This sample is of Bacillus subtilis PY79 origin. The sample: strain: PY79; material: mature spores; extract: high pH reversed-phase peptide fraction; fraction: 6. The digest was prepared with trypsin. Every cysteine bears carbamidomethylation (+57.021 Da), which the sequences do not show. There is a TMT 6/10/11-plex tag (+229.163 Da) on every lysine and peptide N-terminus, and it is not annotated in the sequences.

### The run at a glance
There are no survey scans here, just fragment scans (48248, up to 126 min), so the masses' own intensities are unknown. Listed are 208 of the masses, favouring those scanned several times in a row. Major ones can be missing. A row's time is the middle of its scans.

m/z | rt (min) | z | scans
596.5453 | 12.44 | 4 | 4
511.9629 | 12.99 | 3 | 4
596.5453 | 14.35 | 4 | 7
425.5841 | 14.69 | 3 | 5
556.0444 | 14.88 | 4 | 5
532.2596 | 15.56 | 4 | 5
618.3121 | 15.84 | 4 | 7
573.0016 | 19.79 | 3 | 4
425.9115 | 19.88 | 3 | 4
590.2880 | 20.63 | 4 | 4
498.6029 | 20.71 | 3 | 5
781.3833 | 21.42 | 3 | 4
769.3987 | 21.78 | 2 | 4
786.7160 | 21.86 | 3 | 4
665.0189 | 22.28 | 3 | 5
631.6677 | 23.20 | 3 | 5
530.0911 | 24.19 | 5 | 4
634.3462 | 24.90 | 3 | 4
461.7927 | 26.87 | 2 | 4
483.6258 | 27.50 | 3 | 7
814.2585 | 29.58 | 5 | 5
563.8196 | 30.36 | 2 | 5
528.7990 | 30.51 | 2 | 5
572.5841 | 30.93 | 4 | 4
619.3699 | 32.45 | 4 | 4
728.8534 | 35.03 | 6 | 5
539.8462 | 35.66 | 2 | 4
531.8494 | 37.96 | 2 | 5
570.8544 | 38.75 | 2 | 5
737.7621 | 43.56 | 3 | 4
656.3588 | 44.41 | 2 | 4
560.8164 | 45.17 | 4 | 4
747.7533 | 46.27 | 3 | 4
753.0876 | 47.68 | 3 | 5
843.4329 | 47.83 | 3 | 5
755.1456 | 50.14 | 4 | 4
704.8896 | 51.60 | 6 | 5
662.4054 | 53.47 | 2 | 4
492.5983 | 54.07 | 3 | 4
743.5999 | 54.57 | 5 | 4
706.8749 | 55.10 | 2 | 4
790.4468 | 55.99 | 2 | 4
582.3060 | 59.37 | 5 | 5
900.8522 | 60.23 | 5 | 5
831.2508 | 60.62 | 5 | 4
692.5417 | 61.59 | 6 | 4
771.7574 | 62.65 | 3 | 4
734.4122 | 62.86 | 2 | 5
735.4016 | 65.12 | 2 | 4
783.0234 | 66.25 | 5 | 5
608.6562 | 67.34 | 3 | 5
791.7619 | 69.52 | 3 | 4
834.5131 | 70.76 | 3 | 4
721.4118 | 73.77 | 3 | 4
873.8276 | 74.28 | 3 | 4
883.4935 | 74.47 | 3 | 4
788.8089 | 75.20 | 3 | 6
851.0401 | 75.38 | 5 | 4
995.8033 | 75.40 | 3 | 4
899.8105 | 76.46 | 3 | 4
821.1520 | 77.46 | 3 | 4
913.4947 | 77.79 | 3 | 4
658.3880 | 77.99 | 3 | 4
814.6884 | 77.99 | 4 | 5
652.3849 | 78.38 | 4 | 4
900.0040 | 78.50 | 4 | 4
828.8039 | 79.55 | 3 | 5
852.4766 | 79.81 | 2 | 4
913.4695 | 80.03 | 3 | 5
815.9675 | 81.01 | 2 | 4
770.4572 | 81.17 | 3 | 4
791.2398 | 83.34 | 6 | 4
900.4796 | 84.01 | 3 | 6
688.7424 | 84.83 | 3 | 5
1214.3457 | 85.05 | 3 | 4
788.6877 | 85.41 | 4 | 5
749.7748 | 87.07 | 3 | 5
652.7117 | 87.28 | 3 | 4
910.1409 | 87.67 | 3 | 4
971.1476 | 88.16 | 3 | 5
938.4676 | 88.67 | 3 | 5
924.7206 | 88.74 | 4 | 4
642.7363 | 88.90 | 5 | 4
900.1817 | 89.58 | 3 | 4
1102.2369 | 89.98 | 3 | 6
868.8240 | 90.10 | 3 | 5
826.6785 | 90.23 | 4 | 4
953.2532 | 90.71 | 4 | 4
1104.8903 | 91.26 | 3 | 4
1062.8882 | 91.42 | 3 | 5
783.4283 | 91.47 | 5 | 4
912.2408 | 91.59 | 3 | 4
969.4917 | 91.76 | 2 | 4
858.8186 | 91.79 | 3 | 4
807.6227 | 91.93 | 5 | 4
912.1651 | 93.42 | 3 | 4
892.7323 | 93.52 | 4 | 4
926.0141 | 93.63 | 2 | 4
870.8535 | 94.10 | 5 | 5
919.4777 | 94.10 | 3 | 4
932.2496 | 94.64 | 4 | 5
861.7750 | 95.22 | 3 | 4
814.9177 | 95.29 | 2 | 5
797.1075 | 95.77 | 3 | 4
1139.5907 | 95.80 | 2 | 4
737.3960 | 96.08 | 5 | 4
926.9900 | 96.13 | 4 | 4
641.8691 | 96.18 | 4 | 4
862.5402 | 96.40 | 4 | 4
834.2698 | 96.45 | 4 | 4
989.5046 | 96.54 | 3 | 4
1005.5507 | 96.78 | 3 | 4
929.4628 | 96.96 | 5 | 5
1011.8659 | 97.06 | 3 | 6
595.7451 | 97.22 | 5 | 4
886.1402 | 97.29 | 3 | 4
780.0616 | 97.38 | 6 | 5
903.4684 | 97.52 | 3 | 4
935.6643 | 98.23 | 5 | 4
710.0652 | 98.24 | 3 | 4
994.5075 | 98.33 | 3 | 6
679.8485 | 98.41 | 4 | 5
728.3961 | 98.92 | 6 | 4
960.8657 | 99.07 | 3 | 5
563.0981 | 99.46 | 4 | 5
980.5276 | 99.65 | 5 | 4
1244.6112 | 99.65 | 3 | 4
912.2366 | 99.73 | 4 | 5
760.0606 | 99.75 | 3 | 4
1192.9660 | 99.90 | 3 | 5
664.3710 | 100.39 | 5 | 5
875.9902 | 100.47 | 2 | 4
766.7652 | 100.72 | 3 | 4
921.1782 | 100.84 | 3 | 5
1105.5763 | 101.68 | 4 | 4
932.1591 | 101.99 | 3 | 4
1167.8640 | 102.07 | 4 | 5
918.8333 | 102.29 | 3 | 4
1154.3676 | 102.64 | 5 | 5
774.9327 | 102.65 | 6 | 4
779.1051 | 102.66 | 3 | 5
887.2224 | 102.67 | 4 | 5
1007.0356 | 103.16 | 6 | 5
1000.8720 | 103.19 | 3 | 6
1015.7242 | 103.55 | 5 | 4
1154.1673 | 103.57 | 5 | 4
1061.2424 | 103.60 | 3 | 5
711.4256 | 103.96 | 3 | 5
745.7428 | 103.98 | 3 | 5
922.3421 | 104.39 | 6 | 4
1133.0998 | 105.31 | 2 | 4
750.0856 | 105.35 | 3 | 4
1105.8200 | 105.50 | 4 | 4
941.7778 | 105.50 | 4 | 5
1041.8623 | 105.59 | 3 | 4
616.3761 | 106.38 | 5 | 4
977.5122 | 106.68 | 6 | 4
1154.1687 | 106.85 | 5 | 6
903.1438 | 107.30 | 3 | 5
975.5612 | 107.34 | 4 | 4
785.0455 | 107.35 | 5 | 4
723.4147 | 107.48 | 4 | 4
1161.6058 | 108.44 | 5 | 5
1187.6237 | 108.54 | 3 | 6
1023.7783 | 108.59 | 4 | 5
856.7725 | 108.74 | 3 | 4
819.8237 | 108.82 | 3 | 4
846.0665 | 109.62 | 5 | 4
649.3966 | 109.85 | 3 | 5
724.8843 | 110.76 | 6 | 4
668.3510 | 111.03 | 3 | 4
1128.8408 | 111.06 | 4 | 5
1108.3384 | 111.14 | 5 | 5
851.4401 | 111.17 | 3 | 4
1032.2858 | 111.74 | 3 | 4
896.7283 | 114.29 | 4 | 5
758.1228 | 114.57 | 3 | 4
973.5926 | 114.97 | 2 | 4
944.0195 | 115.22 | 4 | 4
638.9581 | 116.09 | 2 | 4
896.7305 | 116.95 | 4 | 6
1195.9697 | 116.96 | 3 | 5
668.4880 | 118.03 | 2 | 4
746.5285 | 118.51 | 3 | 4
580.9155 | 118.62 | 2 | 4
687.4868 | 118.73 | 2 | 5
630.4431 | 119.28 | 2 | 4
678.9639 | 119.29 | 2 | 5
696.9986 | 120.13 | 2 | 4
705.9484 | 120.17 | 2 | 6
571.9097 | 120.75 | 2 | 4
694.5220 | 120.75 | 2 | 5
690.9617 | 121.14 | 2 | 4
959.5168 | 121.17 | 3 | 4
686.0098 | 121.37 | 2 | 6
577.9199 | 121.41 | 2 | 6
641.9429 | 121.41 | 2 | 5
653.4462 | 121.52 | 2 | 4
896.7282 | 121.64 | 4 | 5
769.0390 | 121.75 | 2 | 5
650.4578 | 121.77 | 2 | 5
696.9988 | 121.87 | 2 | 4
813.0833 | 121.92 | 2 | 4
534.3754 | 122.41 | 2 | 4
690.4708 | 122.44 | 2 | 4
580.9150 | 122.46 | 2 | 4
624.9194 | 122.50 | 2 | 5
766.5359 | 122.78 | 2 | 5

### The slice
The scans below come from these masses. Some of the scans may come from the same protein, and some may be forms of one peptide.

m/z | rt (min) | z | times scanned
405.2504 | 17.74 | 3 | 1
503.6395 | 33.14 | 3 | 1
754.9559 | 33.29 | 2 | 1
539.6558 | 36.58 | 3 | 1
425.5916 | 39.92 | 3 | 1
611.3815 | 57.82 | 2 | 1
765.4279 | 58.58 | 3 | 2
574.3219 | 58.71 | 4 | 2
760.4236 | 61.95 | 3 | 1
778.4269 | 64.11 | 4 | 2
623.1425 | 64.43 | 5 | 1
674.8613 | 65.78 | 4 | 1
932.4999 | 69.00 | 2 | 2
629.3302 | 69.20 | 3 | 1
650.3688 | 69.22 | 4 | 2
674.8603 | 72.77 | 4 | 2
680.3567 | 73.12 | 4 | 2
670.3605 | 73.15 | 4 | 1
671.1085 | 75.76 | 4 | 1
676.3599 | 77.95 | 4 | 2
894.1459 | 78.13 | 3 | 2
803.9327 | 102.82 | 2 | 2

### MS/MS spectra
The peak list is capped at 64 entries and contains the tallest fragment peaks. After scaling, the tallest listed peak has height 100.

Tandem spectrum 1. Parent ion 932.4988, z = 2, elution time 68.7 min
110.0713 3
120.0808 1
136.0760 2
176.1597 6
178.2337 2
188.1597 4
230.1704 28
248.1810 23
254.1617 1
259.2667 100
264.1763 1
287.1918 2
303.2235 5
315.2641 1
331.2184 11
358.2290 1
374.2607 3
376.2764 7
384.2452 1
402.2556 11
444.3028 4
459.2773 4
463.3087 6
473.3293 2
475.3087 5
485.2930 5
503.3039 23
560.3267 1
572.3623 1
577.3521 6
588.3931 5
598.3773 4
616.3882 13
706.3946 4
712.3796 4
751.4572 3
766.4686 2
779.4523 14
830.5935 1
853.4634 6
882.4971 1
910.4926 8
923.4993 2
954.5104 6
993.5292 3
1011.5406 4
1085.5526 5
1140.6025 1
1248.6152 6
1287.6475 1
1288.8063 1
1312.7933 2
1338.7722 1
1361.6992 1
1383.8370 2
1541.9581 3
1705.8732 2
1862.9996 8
Assignment: TATIYMTFENSK
Match confidence: 99%
Next best: none
Ions assigned: imm. F = 120.0808 | imm. Y = 136.0760 | tag ion = 230.1704 | a1 = 303.2235 | b1 = 331.2184 | a2 = 374.2607 | y1 = 376.2764 | b2-H2O = 384.2452 | b2 = 402.2556 | y2 = 463.3087 | a3 = 475.3087 | b3-H2O = 485.2930 | b3 = 503.3039 | y3-NH3 = 560.3267 | y3 = 577.3521 | a4 = 588.3931 | b4-H2O = 598.3773 | b4 = 616.3882 | y4 = 706.3946 | a5 = 751.4572 | b5 = 779.4523 | y5 = 853.4634 | a6 = 882.4971 | b6 = 910.4926 | precursor-H2O^2 = 923.4993 | y6 = 954.5104 | b7-H2O = 993.5292 | b7 = 1011.5406 | y7 = 1085.5526 | b8-H2O = 1140.6025 | y8 = 1248.6152 | b9 = 1287.6475 | y9 = 1361.6992

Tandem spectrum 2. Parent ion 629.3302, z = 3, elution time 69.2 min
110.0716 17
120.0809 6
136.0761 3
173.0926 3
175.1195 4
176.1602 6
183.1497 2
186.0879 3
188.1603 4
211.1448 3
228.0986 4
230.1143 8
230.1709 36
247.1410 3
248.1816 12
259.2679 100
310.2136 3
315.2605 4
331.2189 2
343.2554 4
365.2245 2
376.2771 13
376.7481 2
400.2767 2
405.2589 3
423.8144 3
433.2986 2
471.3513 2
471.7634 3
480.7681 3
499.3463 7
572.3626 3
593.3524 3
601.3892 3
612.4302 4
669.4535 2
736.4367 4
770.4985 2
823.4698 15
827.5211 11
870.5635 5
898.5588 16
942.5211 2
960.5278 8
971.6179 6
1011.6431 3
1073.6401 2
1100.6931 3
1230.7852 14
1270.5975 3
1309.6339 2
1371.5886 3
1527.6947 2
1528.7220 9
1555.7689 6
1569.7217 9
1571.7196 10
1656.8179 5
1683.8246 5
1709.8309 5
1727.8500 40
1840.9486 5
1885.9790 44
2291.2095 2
Assignment: not identified

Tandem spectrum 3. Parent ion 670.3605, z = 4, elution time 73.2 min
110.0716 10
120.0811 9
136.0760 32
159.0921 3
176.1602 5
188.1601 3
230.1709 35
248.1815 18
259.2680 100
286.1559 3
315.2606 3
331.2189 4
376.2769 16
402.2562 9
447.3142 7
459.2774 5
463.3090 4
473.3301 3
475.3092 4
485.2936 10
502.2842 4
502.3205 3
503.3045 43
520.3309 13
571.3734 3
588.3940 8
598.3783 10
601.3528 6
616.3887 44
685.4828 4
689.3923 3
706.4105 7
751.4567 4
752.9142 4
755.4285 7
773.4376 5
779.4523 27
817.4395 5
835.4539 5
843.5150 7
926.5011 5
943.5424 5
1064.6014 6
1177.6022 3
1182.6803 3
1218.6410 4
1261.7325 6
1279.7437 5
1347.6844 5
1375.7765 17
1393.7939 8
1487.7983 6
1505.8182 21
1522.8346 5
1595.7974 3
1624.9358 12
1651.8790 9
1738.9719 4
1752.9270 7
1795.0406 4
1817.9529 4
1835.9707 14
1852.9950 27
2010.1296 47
Assignment: none found

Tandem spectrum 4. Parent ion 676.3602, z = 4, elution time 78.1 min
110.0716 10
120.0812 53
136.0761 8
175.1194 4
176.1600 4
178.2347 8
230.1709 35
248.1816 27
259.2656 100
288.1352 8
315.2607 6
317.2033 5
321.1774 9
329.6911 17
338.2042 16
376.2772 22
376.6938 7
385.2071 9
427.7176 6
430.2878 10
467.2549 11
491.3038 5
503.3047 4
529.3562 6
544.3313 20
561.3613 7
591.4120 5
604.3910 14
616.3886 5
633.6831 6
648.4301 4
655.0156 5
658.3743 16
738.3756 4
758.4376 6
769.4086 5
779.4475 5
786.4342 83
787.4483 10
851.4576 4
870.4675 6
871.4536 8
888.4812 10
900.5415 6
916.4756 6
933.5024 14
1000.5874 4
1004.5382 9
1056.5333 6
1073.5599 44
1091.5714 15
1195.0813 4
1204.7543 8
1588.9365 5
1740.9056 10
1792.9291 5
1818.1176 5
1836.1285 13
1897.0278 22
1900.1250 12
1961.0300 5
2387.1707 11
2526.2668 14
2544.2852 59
Assignment: TATIYMTFENSKEWGSK plus a sodium ion in place of a proton (+21.982 Da), site not determined
Match confidence: 30%
Next best: none
Ions assigned: imm. F = 120.0812 | imm. Y = 136.0761 | tag ion = 230.1709 | y1 = 376.2772 | b3 = 503.3047 | b4 = 616.3886 | b5 = 779.4475 | y11 = 1792.9291

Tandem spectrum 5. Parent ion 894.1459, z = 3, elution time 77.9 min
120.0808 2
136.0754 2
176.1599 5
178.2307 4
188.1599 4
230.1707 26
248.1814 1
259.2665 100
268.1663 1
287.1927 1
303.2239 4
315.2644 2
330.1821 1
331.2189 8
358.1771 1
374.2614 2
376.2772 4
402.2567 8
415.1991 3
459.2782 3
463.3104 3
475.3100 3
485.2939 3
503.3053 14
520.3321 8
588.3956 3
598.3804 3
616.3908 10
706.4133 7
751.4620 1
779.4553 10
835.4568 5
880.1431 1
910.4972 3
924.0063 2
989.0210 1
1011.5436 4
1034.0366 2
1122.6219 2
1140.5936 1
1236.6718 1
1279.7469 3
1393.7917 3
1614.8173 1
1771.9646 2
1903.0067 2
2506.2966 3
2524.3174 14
Relative to scan 1, the neutral mass is about 816.43 Da heavier. The peaks in common include scan 1's b2, b3, b4, b5, b6, b7, y1 and y2. Shifted by that mass: that scan's y3 to 1393.7917 (y8 here).
Assignment: TATIYMTFENSKEWGSK
Match confidence: 99%
Next best: none
Ions assigned: imm. F = 120.0808 | imm. Y = 136.0754 | tag ion = 230.1707 | a1 = 303.2239 | b1 = 331.2189 | a2 = 374.2614 | y1 = 376.2772 | b2 = 402.2567 | y2 = 463.3104 | a3 = 475.3100 | b3-H2O = 485.2939 | b3 = 503.3053 | y3 = 520.3321 | a4 = 588.3956 | b4-H2O = 598.3804 | b4 = 616.3908 | y4 = 706.4133 | a5 = 751.4620 | b5 = 779.4553 | y5 = 835.4568 | b6 = 910.4972 | b7 = 1011.5436 | b8-H2O = 1140.5936 | y7 = 1279.7469 | y8 = 1393.7917

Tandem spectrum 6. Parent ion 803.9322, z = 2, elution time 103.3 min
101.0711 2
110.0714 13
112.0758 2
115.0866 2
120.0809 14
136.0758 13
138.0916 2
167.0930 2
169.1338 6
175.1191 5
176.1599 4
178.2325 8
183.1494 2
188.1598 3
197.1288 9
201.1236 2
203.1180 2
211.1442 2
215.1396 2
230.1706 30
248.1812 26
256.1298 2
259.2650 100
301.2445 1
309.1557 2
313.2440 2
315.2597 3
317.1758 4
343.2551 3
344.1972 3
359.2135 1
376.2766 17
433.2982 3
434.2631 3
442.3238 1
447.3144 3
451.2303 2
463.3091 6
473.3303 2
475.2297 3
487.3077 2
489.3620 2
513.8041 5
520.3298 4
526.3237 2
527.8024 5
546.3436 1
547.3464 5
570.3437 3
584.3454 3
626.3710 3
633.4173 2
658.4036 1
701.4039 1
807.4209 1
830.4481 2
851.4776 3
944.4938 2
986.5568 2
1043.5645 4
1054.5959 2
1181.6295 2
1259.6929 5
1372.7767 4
Assignment: no reliable match

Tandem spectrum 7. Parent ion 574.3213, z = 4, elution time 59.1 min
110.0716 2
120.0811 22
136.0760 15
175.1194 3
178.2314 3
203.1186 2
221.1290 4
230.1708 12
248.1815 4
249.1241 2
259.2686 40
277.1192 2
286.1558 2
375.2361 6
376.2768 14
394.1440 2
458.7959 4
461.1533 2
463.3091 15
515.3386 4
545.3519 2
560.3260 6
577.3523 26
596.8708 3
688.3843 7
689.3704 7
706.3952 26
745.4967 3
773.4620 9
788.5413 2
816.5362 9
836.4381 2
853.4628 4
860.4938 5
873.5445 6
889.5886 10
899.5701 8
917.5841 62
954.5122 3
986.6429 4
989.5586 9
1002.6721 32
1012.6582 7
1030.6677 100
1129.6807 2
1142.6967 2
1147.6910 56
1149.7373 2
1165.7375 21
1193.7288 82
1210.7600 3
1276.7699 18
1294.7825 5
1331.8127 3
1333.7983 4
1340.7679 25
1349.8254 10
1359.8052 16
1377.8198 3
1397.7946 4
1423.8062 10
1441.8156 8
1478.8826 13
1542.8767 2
Compared with scan 1, the neutral mass is about 430.27 Da heavier. Recurring here: that scan's y1, y2, y3, y4, y5 and y6. Moved by the same mass: scan 1's b6 to 1340.7679 (b8 here), b7 to 1441.8156 (b9 here).
Assignment: GKTATIYM(+15.99)TFENSK
Match confidence: 99%
Next best: none
Ions assigned: imm. F = 120.0811 | imm. Y = 136.0760 | internal-TF-CO = 221.1290 | tag ion = 230.1708 | internal-TF = 249.1241 | internal-FE = 277.1192 | y1 = 376.2768 | y2 = 463.3091 | y3-NH3 = 560.3260 | y3 = 577.3523 | y4-H2O = 688.3843 | y4-NH3 = 689.3704 | y4 = 706.3952 | b3 = 745.4967 | a4 = 788.5413 | b4 = 816.5362 | y5-NH3 = 836.4381 | y5 = 853.4628 | a5 = 889.5886 | b5-H2O = 899.5701 | b5 = 917.5841 | y6 = 954.5122 | a6 = 1002.6721 | b6-H2O = 1012.6582 | b6 = 1030.6677 | a7 = 1165.7375 | b7 = 1193.7288 | b8-CH4SO = 1276.7699 | b8 = 1340.7679 | b9-CH4SO = 1377.8198 | b9-H2O = 1423.8062 | b9 = 1441.8156

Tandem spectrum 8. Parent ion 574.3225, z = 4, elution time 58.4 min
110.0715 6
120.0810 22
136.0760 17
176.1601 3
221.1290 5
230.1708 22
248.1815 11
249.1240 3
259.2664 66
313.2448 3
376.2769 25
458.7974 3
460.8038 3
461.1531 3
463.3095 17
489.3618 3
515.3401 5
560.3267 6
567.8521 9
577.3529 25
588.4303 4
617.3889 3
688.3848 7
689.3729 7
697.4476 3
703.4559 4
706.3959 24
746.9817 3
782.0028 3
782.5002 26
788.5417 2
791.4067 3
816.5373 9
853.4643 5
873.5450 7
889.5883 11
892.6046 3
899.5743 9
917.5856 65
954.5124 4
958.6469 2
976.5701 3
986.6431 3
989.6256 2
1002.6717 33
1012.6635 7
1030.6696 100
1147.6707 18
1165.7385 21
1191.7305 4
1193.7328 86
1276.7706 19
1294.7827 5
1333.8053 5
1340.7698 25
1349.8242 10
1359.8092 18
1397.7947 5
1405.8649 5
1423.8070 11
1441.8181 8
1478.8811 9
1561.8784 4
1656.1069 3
The same precursor as scan 7. Recurring here: that scan's b8, b9, y1, y2, y3, y4, y5 and y6.
Assignment: GKTATIYM(+15.99)TFENSK
Match confidence: 99%
Next best: none
Ions assigned: imm. F = 120.0810 | imm. Y = 136.0760 | internal-TF-CO = 221.1290 | tag ion = 230.1708 | internal-TF = 249.1240 | y1 = 376.2769 | y2 = 463.3095 | y3-NH3 = 560.3267 | y3 = 577.3529 | y4-H2O = 688.3848 | y4-NH3 = 689.3729 | y4 = 706.3959 | a4 = 788.5417 | b4 = 816.5373 | y5 = 853.4643 | a5 = 889.5883 | b5-H2O = 899.5743 | b5 = 917.5856 | y6 = 954.5124 | a6 = 1002.6717 | b6-H2O = 1012.6635 | b6 = 1030.6696 | a7 = 1165.7385 | b7 = 1193.7328 | b8-CH4SO = 1276.7706 | b8 = 1340.7698 | b9-H2O = 1423.8070 | b9 = 1441.8181

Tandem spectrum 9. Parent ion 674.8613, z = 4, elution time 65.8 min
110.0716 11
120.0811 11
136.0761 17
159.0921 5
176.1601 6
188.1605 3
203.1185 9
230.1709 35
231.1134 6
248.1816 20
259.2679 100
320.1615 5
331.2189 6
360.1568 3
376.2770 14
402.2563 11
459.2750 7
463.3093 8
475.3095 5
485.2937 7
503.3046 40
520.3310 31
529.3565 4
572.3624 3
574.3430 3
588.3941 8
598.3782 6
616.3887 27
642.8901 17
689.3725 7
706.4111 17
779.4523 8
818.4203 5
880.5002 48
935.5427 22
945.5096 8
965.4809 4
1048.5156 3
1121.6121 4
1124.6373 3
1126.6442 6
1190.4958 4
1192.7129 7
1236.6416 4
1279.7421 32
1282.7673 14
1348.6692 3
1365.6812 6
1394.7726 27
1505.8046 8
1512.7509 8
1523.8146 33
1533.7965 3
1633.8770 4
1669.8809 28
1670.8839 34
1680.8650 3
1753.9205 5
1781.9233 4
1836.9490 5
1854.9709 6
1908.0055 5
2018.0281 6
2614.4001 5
Compared with scan 5, the neutral mass is about 16.00 Da heavier. Recurring here: that scan's b3, b4, b5, y1, y2, y3, y4 and y7.
Assignment: TATIYM(+15.99)TFENSKEWGSK
Match confidence: 99%
Next best: none
Ions assigned: imm. F = 120.0811 | imm. Y = 136.0761 | imm. W = 159.0921 | tag ion = 230.1709 | b1 = 331.2189 | y1 = 376.2770 | b2 = 402.2563 | y2 = 463.3093 | a3 = 475.3095 | b3-H2O = 485.2937 | b3 = 503.3046 | y3 = 520.3310 | internal-SKE = 574.3430 | a4 = 588.3941 | b4-H2O = 598.3782 | b4 = 616.3887 | y4 = 706.4111 | b5 = 779.4523 | y5-NH3 = 818.4203 | y6 = 1192.7129 | y7 = 1279.7421 | y9-NH3 = 1505.8046 | y11-NH3 = 1753.9205

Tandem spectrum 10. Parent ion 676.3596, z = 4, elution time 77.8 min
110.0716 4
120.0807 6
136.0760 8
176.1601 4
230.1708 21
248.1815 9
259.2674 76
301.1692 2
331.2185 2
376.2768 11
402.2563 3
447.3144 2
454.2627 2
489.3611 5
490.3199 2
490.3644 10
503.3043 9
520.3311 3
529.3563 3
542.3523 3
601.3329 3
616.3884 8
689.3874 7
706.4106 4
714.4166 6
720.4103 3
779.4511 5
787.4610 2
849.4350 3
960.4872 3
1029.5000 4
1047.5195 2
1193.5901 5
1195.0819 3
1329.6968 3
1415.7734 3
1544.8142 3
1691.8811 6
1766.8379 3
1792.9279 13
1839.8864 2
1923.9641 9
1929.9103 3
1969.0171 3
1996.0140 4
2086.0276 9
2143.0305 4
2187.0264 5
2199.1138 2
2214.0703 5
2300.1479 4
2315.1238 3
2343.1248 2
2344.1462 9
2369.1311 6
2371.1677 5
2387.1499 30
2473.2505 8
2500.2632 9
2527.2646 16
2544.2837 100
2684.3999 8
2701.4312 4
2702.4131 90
Relative to scan 5, this peptide measures about 21.99 Da heavier. Shared peaks include that scan's b1, b2, b3, b4, b5, y1, y3 and y4.
Assignment: TATIYMTFENSKEWGSK with a sodium ion in place of a proton (+21.982 Da) (unlocalised)
Match confidence: 90%
Next best: none
Ions assigned: imm. F = 120.0807 | imm. Y = 136.0760 | tag ion = 230.1708 | b1 = 331.2185 | y1 = 376.2768 | b2 = 402.2563 | b3 = 503.3043 | y3 = 520.3311 | b4 = 616.3884 | y4-NH3 = 689.3874 | y4 = 706.4106 | b5 = 779.4511 | y9 = 1544.8142 | y10 = 1691.8811 | y11 = 1792.9279 | y12 = 1923.9641 | precursor = 2702.4131

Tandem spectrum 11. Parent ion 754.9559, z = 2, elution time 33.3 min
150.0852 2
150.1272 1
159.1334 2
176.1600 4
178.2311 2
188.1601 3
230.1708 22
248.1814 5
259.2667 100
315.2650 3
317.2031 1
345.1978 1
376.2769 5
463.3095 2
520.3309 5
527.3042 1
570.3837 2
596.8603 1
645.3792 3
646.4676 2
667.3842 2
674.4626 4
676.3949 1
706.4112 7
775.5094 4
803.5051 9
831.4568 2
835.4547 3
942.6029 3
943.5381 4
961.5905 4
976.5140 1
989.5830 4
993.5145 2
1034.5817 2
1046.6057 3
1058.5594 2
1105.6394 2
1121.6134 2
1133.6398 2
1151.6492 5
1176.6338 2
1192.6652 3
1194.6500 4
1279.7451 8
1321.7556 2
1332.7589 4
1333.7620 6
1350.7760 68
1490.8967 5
Compared with scan 5, this peptide measures about 1171.52 Da lighter. Shared peaks include that scan's y1, y2, y3, y4 and y5.
Assignment: SKEWGSK
Match confidence: 99%
Next best: none
Ions assigned: tag ion = 230.1708 | b1 = 317.2031 | y4-NH3^2 = 345.1978 | y1 = 376.2769 | y2 = 463.3095 | y3 = 520.3309 | y6^2 = 596.8603 | a2 = 646.4676 | b2 = 674.4626 | y4 = 706.4112 | a3 = 775.5094 | b3 = 803.5051 | y5 = 835.4547 | a4 = 961.5905 | b4 = 989.5830 | b5 = 1046.6057 | a6 = 1105.6394 | b6 = 1133.6398

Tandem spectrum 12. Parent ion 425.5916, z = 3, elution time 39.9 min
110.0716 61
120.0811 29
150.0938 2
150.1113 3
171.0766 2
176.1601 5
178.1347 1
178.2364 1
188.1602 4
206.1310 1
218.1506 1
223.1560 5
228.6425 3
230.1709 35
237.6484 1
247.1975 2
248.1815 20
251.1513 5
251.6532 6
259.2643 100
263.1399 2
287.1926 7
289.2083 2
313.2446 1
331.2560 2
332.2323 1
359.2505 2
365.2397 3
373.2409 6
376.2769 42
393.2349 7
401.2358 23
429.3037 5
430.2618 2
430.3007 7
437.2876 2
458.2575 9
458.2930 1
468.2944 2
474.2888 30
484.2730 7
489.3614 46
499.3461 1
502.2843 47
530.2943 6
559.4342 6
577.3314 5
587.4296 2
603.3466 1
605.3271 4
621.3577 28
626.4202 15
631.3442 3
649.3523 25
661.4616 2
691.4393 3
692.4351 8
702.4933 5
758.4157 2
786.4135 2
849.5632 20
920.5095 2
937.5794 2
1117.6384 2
Assignment: GNTFHLK
Match confidence: 99%
Next best: none
Ions assigned: imm. H = 110.0716 | imm. F = 120.0811 | internal-HL-CO = 223.1560 | tag ion = 230.1709 | internal-HL = 251.1513 | b1 = 287.1926 | y1-NH3 = 359.2505 | a2 = 373.2409 | y1 = 376.2769 | b2 = 401.2358 | a3 = 474.2888 | b3-H2O = 484.2730 | y2 = 489.3614 | b3 = 502.2843 | a4 = 621.3577 | y3 = 626.4202 | b4-H2O = 631.3442 | b4 = 649.3523 | a5 = 758.4157 | b5 = 786.4135

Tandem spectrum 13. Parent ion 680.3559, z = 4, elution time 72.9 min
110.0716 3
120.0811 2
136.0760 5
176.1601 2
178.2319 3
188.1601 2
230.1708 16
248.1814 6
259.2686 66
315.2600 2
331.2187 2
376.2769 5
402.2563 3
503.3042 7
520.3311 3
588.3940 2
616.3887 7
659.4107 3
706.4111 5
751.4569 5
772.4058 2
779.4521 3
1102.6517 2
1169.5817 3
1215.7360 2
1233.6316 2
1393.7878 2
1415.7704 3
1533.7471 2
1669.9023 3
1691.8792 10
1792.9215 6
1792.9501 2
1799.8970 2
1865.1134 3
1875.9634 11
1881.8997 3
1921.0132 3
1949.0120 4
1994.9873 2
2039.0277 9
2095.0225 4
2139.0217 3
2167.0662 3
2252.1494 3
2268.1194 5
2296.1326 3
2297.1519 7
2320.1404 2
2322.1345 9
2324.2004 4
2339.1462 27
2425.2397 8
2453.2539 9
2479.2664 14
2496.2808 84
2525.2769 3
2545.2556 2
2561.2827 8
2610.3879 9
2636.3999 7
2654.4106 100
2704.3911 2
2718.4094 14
Assignment: TATIYM(+15.99)TFENSKEWGSK with a sodium ion in place of a proton (+21.982 Da) (unlocalised)
Match confidence: 40%
Next best: none
Ions assigned: imm. F = 120.0811 | imm. Y = 136.0760 | tag ion = 230.1708 | b1 = 331.2187 | y1 = 376.2769 | b2 = 402.2563 | b3 = 503.3042 | y3 = 520.3311 | a4 = 588.3940 | b4 = 616.3887 | y4 = 706.4111 | a5 = 751.4569 | b5 = 779.4521 | y8 = 1415.7704 | y10 = 1691.8792 | y11 = 1792.9215 | y12-CH4SO = 1875.9634 | b13-CH4SO = 1949.0120 | b13-H2O = 1994.9873 | y13-CH4SO = 2039.0277 | y16-CH4SO = 2324.2004 | precursor = 2718.4094

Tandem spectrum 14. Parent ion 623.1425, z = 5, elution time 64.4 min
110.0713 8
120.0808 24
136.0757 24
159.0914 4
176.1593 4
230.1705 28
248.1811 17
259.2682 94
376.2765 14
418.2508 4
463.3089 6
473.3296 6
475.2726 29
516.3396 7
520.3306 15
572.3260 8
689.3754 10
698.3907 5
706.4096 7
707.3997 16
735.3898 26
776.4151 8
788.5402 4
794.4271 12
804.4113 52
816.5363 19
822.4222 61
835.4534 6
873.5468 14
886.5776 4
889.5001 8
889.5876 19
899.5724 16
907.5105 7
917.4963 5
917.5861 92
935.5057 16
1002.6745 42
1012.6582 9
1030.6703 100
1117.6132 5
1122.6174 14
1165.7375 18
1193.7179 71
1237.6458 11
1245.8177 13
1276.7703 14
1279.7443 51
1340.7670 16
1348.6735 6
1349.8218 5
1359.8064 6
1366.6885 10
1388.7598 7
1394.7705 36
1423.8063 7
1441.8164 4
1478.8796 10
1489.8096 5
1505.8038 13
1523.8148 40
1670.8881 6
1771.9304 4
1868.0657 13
Relative to scan 9, this peptide measures about 415.26 Da heavier. The peaks in common include that scan's y1, y2, y3, y4 and y7.
Assignment: GKTATIYM(+15.99)TFEN(+0.98)SKEWGSK
Match confidence: 98%
Next best: none
Ions assigned: imm. F = 120.0808 | imm. Y = 136.0757 | imm. W = 159.0914 | tag ion = 230.1705 | y1 = 376.2765 | y2 = 463.3089 | y3 = 520.3306 | y4 = 706.4096 | a4 = 788.5402 | b4 = 816.5363 | y5 = 835.4534 | a5 = 889.5876 | b5-H2O = 899.5724 | b5 = 917.5861 | a6 = 1002.6745 | b6-H2O = 1012.6582 | b6 = 1030.6703 | b8-CH4SO = 1276.7703 | y7 = 1279.7443 | b8 = 1340.7670 | y8 = 1394.7705 | b9-H2O = 1423.8063 | b9 = 1441.8164 | y9-H2O = 1505.8038 | y9 = 1523.8148 | y10 = 1670.8881 | y11 = 1771.9304

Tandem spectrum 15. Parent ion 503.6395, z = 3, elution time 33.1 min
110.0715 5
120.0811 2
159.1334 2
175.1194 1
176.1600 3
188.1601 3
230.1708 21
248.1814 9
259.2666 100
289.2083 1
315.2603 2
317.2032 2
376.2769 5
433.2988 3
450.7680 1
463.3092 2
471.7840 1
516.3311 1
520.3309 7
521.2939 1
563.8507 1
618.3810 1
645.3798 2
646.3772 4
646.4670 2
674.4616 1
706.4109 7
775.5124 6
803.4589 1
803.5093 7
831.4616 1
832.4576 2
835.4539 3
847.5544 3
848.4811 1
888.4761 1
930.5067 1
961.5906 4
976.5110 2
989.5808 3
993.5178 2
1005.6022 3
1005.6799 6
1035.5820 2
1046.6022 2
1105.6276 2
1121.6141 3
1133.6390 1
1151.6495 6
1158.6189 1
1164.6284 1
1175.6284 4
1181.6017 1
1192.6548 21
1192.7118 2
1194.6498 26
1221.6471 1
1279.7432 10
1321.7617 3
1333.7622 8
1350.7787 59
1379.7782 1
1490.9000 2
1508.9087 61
Same neutral mass as scan 11, at another charge and at about the same time. Recurring here: scan 11's b4, b5, b6, y1, y2, y3, y4 and y5.
Assignment: SKEWGSK
Match confidence: 90%
Next best: none
Ions assigned: tag ion = 230.1708 | a1 = 289.2083 | b1 = 317.2032 | y1 = 376.2769 | y2 = 463.3092 | y3 = 520.3309 | a2 = 646.4670 | b2 = 674.4616 | y4 = 706.4109 | a3 = 775.5124 | b3 = 803.5093 | y5 = 835.4539 | a4 = 961.5906 | b4 = 989.5808 | b5 = 1046.6022 | b6 = 1133.6390 | y6 = 1192.7118 | precursor = 1508.9087

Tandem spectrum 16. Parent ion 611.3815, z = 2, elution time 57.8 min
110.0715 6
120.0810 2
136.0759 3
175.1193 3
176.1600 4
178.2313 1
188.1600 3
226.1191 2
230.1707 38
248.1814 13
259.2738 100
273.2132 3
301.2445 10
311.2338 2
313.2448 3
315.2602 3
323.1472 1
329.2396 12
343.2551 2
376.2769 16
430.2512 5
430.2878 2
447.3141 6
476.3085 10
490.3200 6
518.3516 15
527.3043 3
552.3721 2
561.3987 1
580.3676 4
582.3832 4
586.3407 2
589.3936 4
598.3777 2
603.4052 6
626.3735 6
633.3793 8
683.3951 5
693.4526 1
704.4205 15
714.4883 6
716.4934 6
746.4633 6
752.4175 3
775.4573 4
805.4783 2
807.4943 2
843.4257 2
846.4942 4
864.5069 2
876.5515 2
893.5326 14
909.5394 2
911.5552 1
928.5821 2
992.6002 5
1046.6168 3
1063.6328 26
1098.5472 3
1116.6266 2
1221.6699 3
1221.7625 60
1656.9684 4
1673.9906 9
Assignment: VFIDAAK
Match confidence: 99%
Next best: none
Ions assigned: imm. F = 120.0810 | tag ion = 230.1707 | a1 = 301.2445 | b1 = 329.2396 | y1 = 376.2769 | y2-NH3 = 430.2878 | y2 = 447.3141 | b2 = 476.3085 | y3 = 518.3516 | a3 = 561.3987 | b3 = 589.3936 | y4 = 633.3793 | b4 = 704.4205 | y5 = 746.4633 | b5 = 775.4573 | b6 = 846.4942 | y6 = 893.5326 | precursor = 1221.7625
Looks chimeric with: AEPVGCTATILNK/3 at m/z 611.34, with b2 = 430.2512 | y2 = 490.3200 | b3 = 527.3043 | y3 = 603.4052 | b4 = 626.3735 | b5 = 683.3951 | y4 = 716.4934 | b6 = 843.4257

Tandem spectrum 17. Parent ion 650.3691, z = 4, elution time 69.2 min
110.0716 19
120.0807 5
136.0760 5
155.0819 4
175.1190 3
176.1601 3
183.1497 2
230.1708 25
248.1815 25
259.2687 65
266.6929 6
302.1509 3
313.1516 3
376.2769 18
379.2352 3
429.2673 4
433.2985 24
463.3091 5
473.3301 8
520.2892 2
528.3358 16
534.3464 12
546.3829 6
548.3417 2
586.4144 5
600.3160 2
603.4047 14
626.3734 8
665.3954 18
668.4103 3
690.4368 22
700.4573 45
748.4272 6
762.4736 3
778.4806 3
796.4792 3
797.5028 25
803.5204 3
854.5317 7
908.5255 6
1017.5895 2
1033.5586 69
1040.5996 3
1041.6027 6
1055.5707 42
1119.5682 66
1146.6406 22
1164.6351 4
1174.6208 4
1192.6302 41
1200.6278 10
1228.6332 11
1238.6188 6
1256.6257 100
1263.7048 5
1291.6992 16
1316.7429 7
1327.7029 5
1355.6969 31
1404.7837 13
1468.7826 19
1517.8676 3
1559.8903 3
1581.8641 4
Assignment: M(+15.99)RQETLDHVLLYGPPGLGK
Match confidence: 99%
Next best: none
Ions assigned: imm. H = 110.0716 | imm. Y = 136.0760 | internal-GP = 155.0819 | tag ion = 230.1708 | y1 = 376.2769 | y2 = 433.2985 | y3 = 546.3829 | y4 = 603.4047 | y5 = 700.4573 | y6 = 797.5028 | y7 = 854.5317 | y8 = 1017.5895 | b7-CH4SO = 1055.5707 | b7 = 1119.5682 | b8-CH4SO = 1192.6302 | a8 = 1228.6332 | b8-H2O = 1238.6188 | b8 = 1256.6257 | b9-CH4SO = 1291.6992 | a9 = 1327.7029 | b9 = 1355.6969 | b10-CH4SO = 1404.7837 | b10 = 1468.7826 | b11-CH4SO = 1517.8676 | b11 = 1581.8641

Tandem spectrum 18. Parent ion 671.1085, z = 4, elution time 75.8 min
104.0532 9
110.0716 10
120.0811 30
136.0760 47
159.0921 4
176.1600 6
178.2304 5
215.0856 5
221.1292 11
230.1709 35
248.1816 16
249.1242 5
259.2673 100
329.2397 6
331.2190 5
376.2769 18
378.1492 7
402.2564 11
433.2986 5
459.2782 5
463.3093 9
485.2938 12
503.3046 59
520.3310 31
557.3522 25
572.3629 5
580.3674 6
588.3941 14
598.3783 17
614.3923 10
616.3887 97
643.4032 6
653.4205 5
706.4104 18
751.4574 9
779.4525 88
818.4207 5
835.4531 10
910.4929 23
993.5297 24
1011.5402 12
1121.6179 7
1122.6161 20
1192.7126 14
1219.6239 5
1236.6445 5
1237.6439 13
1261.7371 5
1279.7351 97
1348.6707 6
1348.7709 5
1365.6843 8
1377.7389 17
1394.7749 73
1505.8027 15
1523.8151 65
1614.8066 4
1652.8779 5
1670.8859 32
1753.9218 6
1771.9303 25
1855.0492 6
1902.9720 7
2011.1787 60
Relative to scan 5, the neutral mass is about 0.99 Da heavier. Shared peaks include that scan's b6, b7, y1, y2, y3, y4, y5 and y7. Shifted by that mass: scan 5's y8 to 1394.7749.
Assignment: TATIYMTFEN(+0.98)SKEWGSK
Match confidence: 95%
Next best: none
Ions assigned: imm. M = 104.0532 | imm. F = 120.0811 | imm. Y = 136.0760 | imm. W = 159.0921 | internal-TF-CO = 221.1292 | tag ion = 230.1709 | internal-TF = 249.1242 | b1 = 331.2190 | y1 = 376.2769 | b2 = 402.2564 | y2 = 463.3093 | b3-H2O = 485.2938 | b3 = 503.3046 | y3 = 520.3310 | a4 = 588.3941 | b4-H2O = 598.3783 | b4 = 616.3887 | y4 = 706.4104 | a5 = 751.4574 | b5 = 779.4525 | y5-NH3 = 818.4207 | y5 = 835.4531 | b6 = 910.4929 | b7-H2O = 993.5297 | b7 = 1011.5402 | y6 = 1192.7126 | y7-H2O = 1261.7371 | y7 = 1279.7351 | y8-NH3 = 1377.7389 | y8 = 1394.7749 | y9-H2O = 1505.8027 | y9 = 1523.8151 | y10-H2O = 1652.8779 | y10 = 1670.8859 | y11-H2O = 1753.9218 | y11 = 1771.9303 | y12 = 1902.9720

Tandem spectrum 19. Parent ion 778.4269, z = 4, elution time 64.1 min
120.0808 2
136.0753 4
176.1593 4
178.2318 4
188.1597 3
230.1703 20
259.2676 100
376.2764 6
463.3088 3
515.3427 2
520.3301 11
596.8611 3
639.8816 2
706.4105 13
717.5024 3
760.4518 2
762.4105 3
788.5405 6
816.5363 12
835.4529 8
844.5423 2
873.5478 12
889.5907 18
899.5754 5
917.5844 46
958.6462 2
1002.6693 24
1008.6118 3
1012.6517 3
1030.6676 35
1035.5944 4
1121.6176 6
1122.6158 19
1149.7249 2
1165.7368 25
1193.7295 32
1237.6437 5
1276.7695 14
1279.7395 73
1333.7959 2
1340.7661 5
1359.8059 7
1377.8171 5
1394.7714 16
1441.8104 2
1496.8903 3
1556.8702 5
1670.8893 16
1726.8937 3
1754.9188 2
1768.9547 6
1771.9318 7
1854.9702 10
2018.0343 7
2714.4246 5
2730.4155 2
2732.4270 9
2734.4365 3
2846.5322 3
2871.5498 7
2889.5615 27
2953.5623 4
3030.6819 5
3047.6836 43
Against scan 14, the neutral mass is about 1.00 Da lighter. The peaks in common include that scan's b8, b9, y1, y2, y3, y4, y5 and y7.
Assignment: GKTATIYM(+15.99)TFENSKEWGSK
Match confidence: 99%
Next best: none
Ions assigned: imm. F = 120.0808 | imm. Y = 136.0753 | tag ion = 230.1703 | y1 = 376.2764 | y2 = 463.3088 | y3 = 520.3301 | y6^2 = 596.8611 | y4 = 706.4105 | a3 = 717.5024 | a4 = 788.5405 | b4 = 816.5363 | y5 = 835.4529 | a5 = 889.5907 | b5-H2O = 899.5754 | b5 = 917.5844 | a6 = 1002.6693 | b6-H2O = 1012.6517 | b6 = 1030.6676 | a7 = 1165.7368 | b7 = 1193.7295 | b8-CH4SO = 1276.7695 | y7 = 1279.7395 | b8 = 1340.7661 | b9-CH4SO = 1377.8171 | b9 = 1441.8104

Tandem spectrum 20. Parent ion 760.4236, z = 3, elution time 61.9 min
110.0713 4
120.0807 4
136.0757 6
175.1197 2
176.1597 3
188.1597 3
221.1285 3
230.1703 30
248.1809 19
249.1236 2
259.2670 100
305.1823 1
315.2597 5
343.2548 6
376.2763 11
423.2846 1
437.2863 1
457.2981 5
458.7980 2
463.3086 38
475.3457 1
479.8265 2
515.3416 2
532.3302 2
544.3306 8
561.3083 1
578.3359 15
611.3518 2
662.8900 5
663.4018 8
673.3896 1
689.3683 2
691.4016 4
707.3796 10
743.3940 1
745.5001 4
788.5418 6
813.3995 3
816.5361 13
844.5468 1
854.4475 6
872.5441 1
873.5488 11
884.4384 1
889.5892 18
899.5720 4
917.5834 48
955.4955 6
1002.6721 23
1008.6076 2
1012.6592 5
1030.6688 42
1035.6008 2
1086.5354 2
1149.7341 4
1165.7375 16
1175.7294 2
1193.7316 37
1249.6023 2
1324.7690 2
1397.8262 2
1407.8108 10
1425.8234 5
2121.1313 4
Relative to scan 7, this peptide measures about 15.01 Da lighter. Shared peaks include that scan's b3, b4, b5, b6, b7, y1 and y2.
Assignment: GKTATIYMTFEN(+0.98)SK
Match confidence: 99%
Next best: none
Ions assigned: imm. F = 120.0807 | imm. Y = 136.0757 | internal-TF-CO = 221.1285 | tag ion = 230.1703 | internal-TF = 249.1236 | y1 = 376.2763 | y2 = 463.3086 | y3-NH3 = 561.3083 | y3 = 578.3359 | b8^2 = 662.8900 | y4-H2O = 689.3683 | y4 = 707.3796 | b3 = 745.5001 | a4 = 788.5418 | b4 = 816.5361 | y5 = 854.4475 | a5 = 889.5892 | b5-H2O = 899.5720 | b5 = 917.5834 | y6 = 955.4955 | a6 = 1002.6721 | b6-H2O = 1012.6592 | b6 = 1030.6688 | y7 = 1086.5354 | a7 = 1165.7375 | b7-H2O = 1175.7294 | b7 = 1193.7316 | y8 = 1249.6023 | b8 = 1324.7690 | a9 = 1397.8262 | b9-H2O = 1407.8108 | b9 = 1425.8234

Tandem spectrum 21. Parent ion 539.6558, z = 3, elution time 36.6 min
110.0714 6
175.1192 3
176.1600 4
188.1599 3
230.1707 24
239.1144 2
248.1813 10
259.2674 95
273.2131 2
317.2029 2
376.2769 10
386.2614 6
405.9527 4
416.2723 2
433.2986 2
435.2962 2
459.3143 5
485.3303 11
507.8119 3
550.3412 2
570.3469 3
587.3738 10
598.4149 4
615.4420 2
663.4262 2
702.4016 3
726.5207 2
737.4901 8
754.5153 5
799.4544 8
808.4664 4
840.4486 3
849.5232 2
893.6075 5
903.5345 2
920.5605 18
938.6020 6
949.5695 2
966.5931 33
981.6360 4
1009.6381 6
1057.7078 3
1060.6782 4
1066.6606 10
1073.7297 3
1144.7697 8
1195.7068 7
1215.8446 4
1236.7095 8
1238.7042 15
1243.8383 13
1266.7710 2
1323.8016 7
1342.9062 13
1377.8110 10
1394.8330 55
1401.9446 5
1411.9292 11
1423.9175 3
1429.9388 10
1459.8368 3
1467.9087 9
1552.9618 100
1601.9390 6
Assignment: GVVLRPDQM(+15.99)K
Match confidence: 90%
Next best: none
Ions assigned: tag ion = 230.1707 | y1 = 376.2769 | b2 = 386.2614 | y2-CH4SO = 459.3143 | b3 = 485.3303 | y3-CH4SO = 587.3738 | b4 = 598.4149 | y4-CH4SO = 702.4016 | a5 = 726.5207 | b5-NH3 = 737.4901 | b5 = 754.5153 | y5-CH4SO = 799.4544 | a7 = 938.6020 | b7-NH3 = 949.5695 | b7 = 966.5931 | y9-CH4SO = 1266.7710

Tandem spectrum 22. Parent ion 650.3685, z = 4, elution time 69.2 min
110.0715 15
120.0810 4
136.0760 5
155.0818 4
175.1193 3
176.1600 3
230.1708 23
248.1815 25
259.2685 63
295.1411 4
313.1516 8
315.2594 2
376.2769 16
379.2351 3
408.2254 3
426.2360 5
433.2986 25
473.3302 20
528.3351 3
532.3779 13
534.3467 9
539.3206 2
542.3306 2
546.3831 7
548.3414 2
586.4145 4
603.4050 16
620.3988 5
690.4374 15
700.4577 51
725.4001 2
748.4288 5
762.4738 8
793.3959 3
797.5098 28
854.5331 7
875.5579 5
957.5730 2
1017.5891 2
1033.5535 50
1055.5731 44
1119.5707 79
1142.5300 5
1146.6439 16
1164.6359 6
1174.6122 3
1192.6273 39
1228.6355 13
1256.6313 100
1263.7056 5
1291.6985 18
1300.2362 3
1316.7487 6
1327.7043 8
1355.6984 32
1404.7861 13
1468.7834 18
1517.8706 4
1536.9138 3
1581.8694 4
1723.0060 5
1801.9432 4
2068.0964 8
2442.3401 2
Same precursor as scan 17 and at about the same time. The peaks in common include scan 17's y1, y2, y3, y4, y5, y6, y7 and y8.
Assignment: M(+15.99)RQETLDHVLLYGPPGLGK
Match confidence: 99%
Next best: none
Ions assigned: imm. H = 110.0715 | imm. Y = 136.0760 | internal-GP = 155.0818 | tag ion = 230.1708 | y1 = 376.2769 | y2 = 433.2986 | y3 = 546.3831 | y4 = 603.4050 | y5 = 700.4577 | y6 = 797.5098 | y7 = 854.5331 | y8 = 1017.5891 | b7-CH4SO = 1055.5731 | b7 = 1119.5707 | b8-CH4SO = 1192.6273 | a8 = 1228.6355 | b8 = 1256.6313 | b9-CH4SO = 1291.6985 | a9 = 1327.7043 | b9 = 1355.6984 | b10-CH4SO = 1404.7861 | b10 = 1468.7834 | b11-CH4SO = 1517.8706 | b11 = 1581.8694 | b13 = 1801.9432

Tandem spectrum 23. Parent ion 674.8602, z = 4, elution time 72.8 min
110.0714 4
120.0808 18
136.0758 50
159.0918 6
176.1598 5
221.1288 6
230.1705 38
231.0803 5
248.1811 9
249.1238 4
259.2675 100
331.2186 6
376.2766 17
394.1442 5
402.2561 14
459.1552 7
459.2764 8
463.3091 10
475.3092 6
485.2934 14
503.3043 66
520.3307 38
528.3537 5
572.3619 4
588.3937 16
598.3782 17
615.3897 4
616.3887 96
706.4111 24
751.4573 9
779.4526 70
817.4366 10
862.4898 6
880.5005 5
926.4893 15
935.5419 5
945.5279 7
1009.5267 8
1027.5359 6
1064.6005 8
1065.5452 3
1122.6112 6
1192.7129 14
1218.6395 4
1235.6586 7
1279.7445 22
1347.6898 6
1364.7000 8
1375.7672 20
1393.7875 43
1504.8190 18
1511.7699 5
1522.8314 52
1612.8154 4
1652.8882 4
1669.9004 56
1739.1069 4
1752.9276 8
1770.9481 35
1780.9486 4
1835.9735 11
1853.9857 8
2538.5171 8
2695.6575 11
The same precursor as scan 9, but 7 min later. Recurring here: scan 9's b4, b5, y1, y2, y3, y4, y6 and y7.
Assignment: TATIYM(+15.99)TFENSKEWGSK
Match confidence: 99%
Next best: none
Ions assigned: imm. F = 120.0808 | imm. Y = 136.0758 | imm. W = 159.0918 | internal-TF-CO = 221.1288 | tag ion = 230.1705 | internal-TF = 249.1238 | b1 = 331.2186 | y1 = 376.2766 | b2 = 402.2561 | y2 = 463.3091 | a3 = 475.3092 | b3-H2O = 485.2934 | b3 = 503.3043 | y3 = 520.3307 | a4 = 588.3937 | b4-H2O = 598.3782 | b4 = 616.3887 | y4 = 706.4111 | a5 = 751.4573 | b5 = 779.4526 | y5-H2O = 817.4366 | b6-CH4SO = 862.4898 | b6 = 926.4893 | b7-H2O = 1009.5267 | b7 = 1027.5359 | y6 = 1192.7129 | y7 = 1279.7445 | y8-H2O = 1375.7672 | y8 = 1393.7875 | y9-H2O = 1504.8190 | y9 = 1522.8314 | y10-NH3 = 1652.8882 | y10 = 1669.9004 | y11-H2O = 1752.9276 | y11 = 1770.9481 | y12-CH4SO = 1853.9857

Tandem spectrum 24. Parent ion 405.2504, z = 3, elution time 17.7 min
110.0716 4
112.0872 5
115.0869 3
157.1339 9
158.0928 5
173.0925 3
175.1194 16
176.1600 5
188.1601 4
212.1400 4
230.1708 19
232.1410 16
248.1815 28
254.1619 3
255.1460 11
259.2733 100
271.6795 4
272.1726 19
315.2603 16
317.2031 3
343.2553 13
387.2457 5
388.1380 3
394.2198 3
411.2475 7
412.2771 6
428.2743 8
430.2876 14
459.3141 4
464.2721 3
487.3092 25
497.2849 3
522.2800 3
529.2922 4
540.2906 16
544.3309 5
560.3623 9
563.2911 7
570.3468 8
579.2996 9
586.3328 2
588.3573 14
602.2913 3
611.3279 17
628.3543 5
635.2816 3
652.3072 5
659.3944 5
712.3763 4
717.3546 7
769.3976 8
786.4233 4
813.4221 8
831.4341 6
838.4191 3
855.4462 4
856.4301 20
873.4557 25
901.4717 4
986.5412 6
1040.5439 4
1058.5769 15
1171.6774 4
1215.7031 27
Assignment: no reliable match
Seems to contain ions of: LSGTAERPR/3 at m/z 405.91, with y1 = 175.1194 | y2 = 272.1726 | y3 = 428.2743 | b2 = 430.2876 | b3 = 487.3092 | b4 = 588.3573 | y5 = 628.3543 | b5 = 659.3944 | y7 = 786.4233 | y8 = 873.4557

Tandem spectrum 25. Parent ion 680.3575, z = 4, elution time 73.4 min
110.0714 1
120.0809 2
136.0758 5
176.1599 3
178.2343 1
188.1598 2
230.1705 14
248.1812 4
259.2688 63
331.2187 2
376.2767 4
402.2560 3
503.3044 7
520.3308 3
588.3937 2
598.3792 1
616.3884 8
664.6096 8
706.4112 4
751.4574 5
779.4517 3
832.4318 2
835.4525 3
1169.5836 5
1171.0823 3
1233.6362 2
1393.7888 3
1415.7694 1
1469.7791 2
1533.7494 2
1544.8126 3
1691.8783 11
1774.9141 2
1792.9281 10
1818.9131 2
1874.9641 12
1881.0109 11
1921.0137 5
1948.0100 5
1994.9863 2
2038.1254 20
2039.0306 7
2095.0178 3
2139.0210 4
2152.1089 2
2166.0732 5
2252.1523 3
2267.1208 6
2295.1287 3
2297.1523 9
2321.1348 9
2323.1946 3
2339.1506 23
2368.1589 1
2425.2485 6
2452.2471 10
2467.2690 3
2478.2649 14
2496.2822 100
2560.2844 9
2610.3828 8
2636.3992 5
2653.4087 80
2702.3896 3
Assignment: TATIYM(+15.99)TFENSKEWGSK and a sodium ion in place of a proton (+21.982 Da), position not fixed by the fragments
Match confidence: 40%
Next best: none
Ions assigned: imm. F = 120.0809 | imm. Y = 136.0758 | tag ion = 230.1705 | b1 = 331.2187 | y1 = 376.2767 | b2 = 402.2560 | b3 = 503.3044 | y3 = 520.3308 | a4 = 588.3937 | b4-H2O = 598.3792 | b4 = 616.3884 | y4 = 706.4112 | a5 = 751.4574 | b5 = 779.4517 | y5 = 835.4525 | y8 = 1393.7888 | y9 = 1544.8126 | y10 = 1691.8783 | y11-H2O = 1774.9141 | y11 = 1792.9281 | b13-H2O = 1994.9863 | y13-CH4SO = 2039.0306 | y14-CH4SO = 2152.1089

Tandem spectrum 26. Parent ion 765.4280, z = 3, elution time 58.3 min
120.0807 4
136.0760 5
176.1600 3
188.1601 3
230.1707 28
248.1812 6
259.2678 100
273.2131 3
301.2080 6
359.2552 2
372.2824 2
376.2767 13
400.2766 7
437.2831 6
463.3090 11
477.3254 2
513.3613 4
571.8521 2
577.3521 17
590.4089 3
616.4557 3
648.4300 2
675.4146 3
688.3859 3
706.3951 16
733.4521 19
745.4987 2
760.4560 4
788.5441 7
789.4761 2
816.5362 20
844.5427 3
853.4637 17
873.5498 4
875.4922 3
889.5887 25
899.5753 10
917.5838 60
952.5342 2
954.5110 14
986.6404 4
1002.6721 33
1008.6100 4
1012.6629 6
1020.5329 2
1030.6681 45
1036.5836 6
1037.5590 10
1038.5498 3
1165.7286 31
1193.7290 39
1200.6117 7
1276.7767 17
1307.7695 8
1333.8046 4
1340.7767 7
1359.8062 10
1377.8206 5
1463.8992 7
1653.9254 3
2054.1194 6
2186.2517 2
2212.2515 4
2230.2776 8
Same neutral mass as scan 8, at another charge and at about the same time. Recurring here: scan 8's b7, b8, y1, y2, y3, y4, y5 and y6.
Assignment: GKTATIYM(+15.99)TFENSK
Match confidence: 99%
Next best: none
Ions assigned: imm. F = 120.0807 | imm. Y = 136.0760 | tag ion = 230.1707 | y1 = 376.2767 | y2 = 463.3090 | y3 = 577.3521 | a2 = 616.4557 | y4-H2O = 688.3859 | y4 = 706.3951 | b3 = 745.4987 | a4 = 788.5441 | b4 = 816.5362 | y5 = 853.4637 | a5 = 889.5887 | b5-H2O = 899.5753 | b5 = 917.5838 | y6 = 954.5110 | a6 = 1002.6721 | b6-H2O = 1012.6629 | b6 = 1030.6681 | b7 = 1193.7290 | y8-CH4SO = 1200.6117 | b8-CH4SO = 1276.7767 | b8 = 1340.7767 | b9-CH4SO = 1377.8206 | b11-CH4SO = 1653.9254

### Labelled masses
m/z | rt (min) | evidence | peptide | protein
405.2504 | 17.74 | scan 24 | unassigned | -
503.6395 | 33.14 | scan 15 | SKEWGSK | gerQ
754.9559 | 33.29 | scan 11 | SKEWGSK | gerQ
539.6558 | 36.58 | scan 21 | GVVLRPDQM(+15.99)K | amyX
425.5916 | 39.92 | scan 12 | GNTFHLK | amyX
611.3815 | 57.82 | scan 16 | VFIDAAK | ruvB
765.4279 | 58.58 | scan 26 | GKTATIYM(+15.99)TFENSK | gerQ
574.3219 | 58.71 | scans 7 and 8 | GKTATIYM(+15.99)TFENSK | gerQ
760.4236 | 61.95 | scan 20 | GKTATIYMTFEN(+0.98)SK | gerQ
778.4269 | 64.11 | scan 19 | GKTATIYM(+15.99)TFENSKEWGSK | gerQ
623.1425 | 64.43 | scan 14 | GKTATIYM(+15.99)TFEN(+0.98)SKEWGSK | gerQ
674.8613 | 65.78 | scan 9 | TATIYM(+15.99)TFENSKEWGSK | gerQ
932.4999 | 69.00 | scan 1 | TATIYMTFENSK | gerQ
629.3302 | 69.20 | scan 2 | unassigned | -
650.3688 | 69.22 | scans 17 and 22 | M(+15.99)RQETLDHVLLYGPPGLGK | ruvB
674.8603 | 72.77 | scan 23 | TATIYM(+15.99)TFENSKEWGSK | gerQ
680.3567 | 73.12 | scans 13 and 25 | TATIYM(+15.99)TFENSKEWGSK and a sodium ion in place of a proton (+21.982 Da), position not fixed by the fragments (only a guess) | gerQ, if the peptide is right
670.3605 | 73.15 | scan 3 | unassigned | -
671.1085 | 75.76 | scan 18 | TATIYMTFEN(+0.98)SKEWGSK | gerQ
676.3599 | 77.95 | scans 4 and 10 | TATIYMTFENSKEWGSK and a sodium ion in place of a proton (+21.982 Da), position not fixed by the fragments | gerQ
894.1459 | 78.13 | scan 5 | TATIYMTFENSKEWGSK | gerQ
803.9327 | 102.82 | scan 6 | unassigned | -

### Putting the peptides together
- Scans 1, 5, 7, 8, 9, 10, 11, 14, 15, 18, 19, 20, 23 and 26: 5 peptides of Spore coat protein GerQ (gerQ, P39620). These scans cover residues 108-126 of its 181 residues. Scans 4, 13 and 25 may belong here too.
- Scans 12 and 21: 2 peptides of Pullulanase (amyX, C0SPA0). These scans cover residues 192-201 and 473-479 of its 718 residues.
- Scans 16, 17 and 22: 2 peptides of Holliday junction branch migration complex subunit RuvB (ruvB, O32055). These scans cover residues 41-66 of its 334 residues.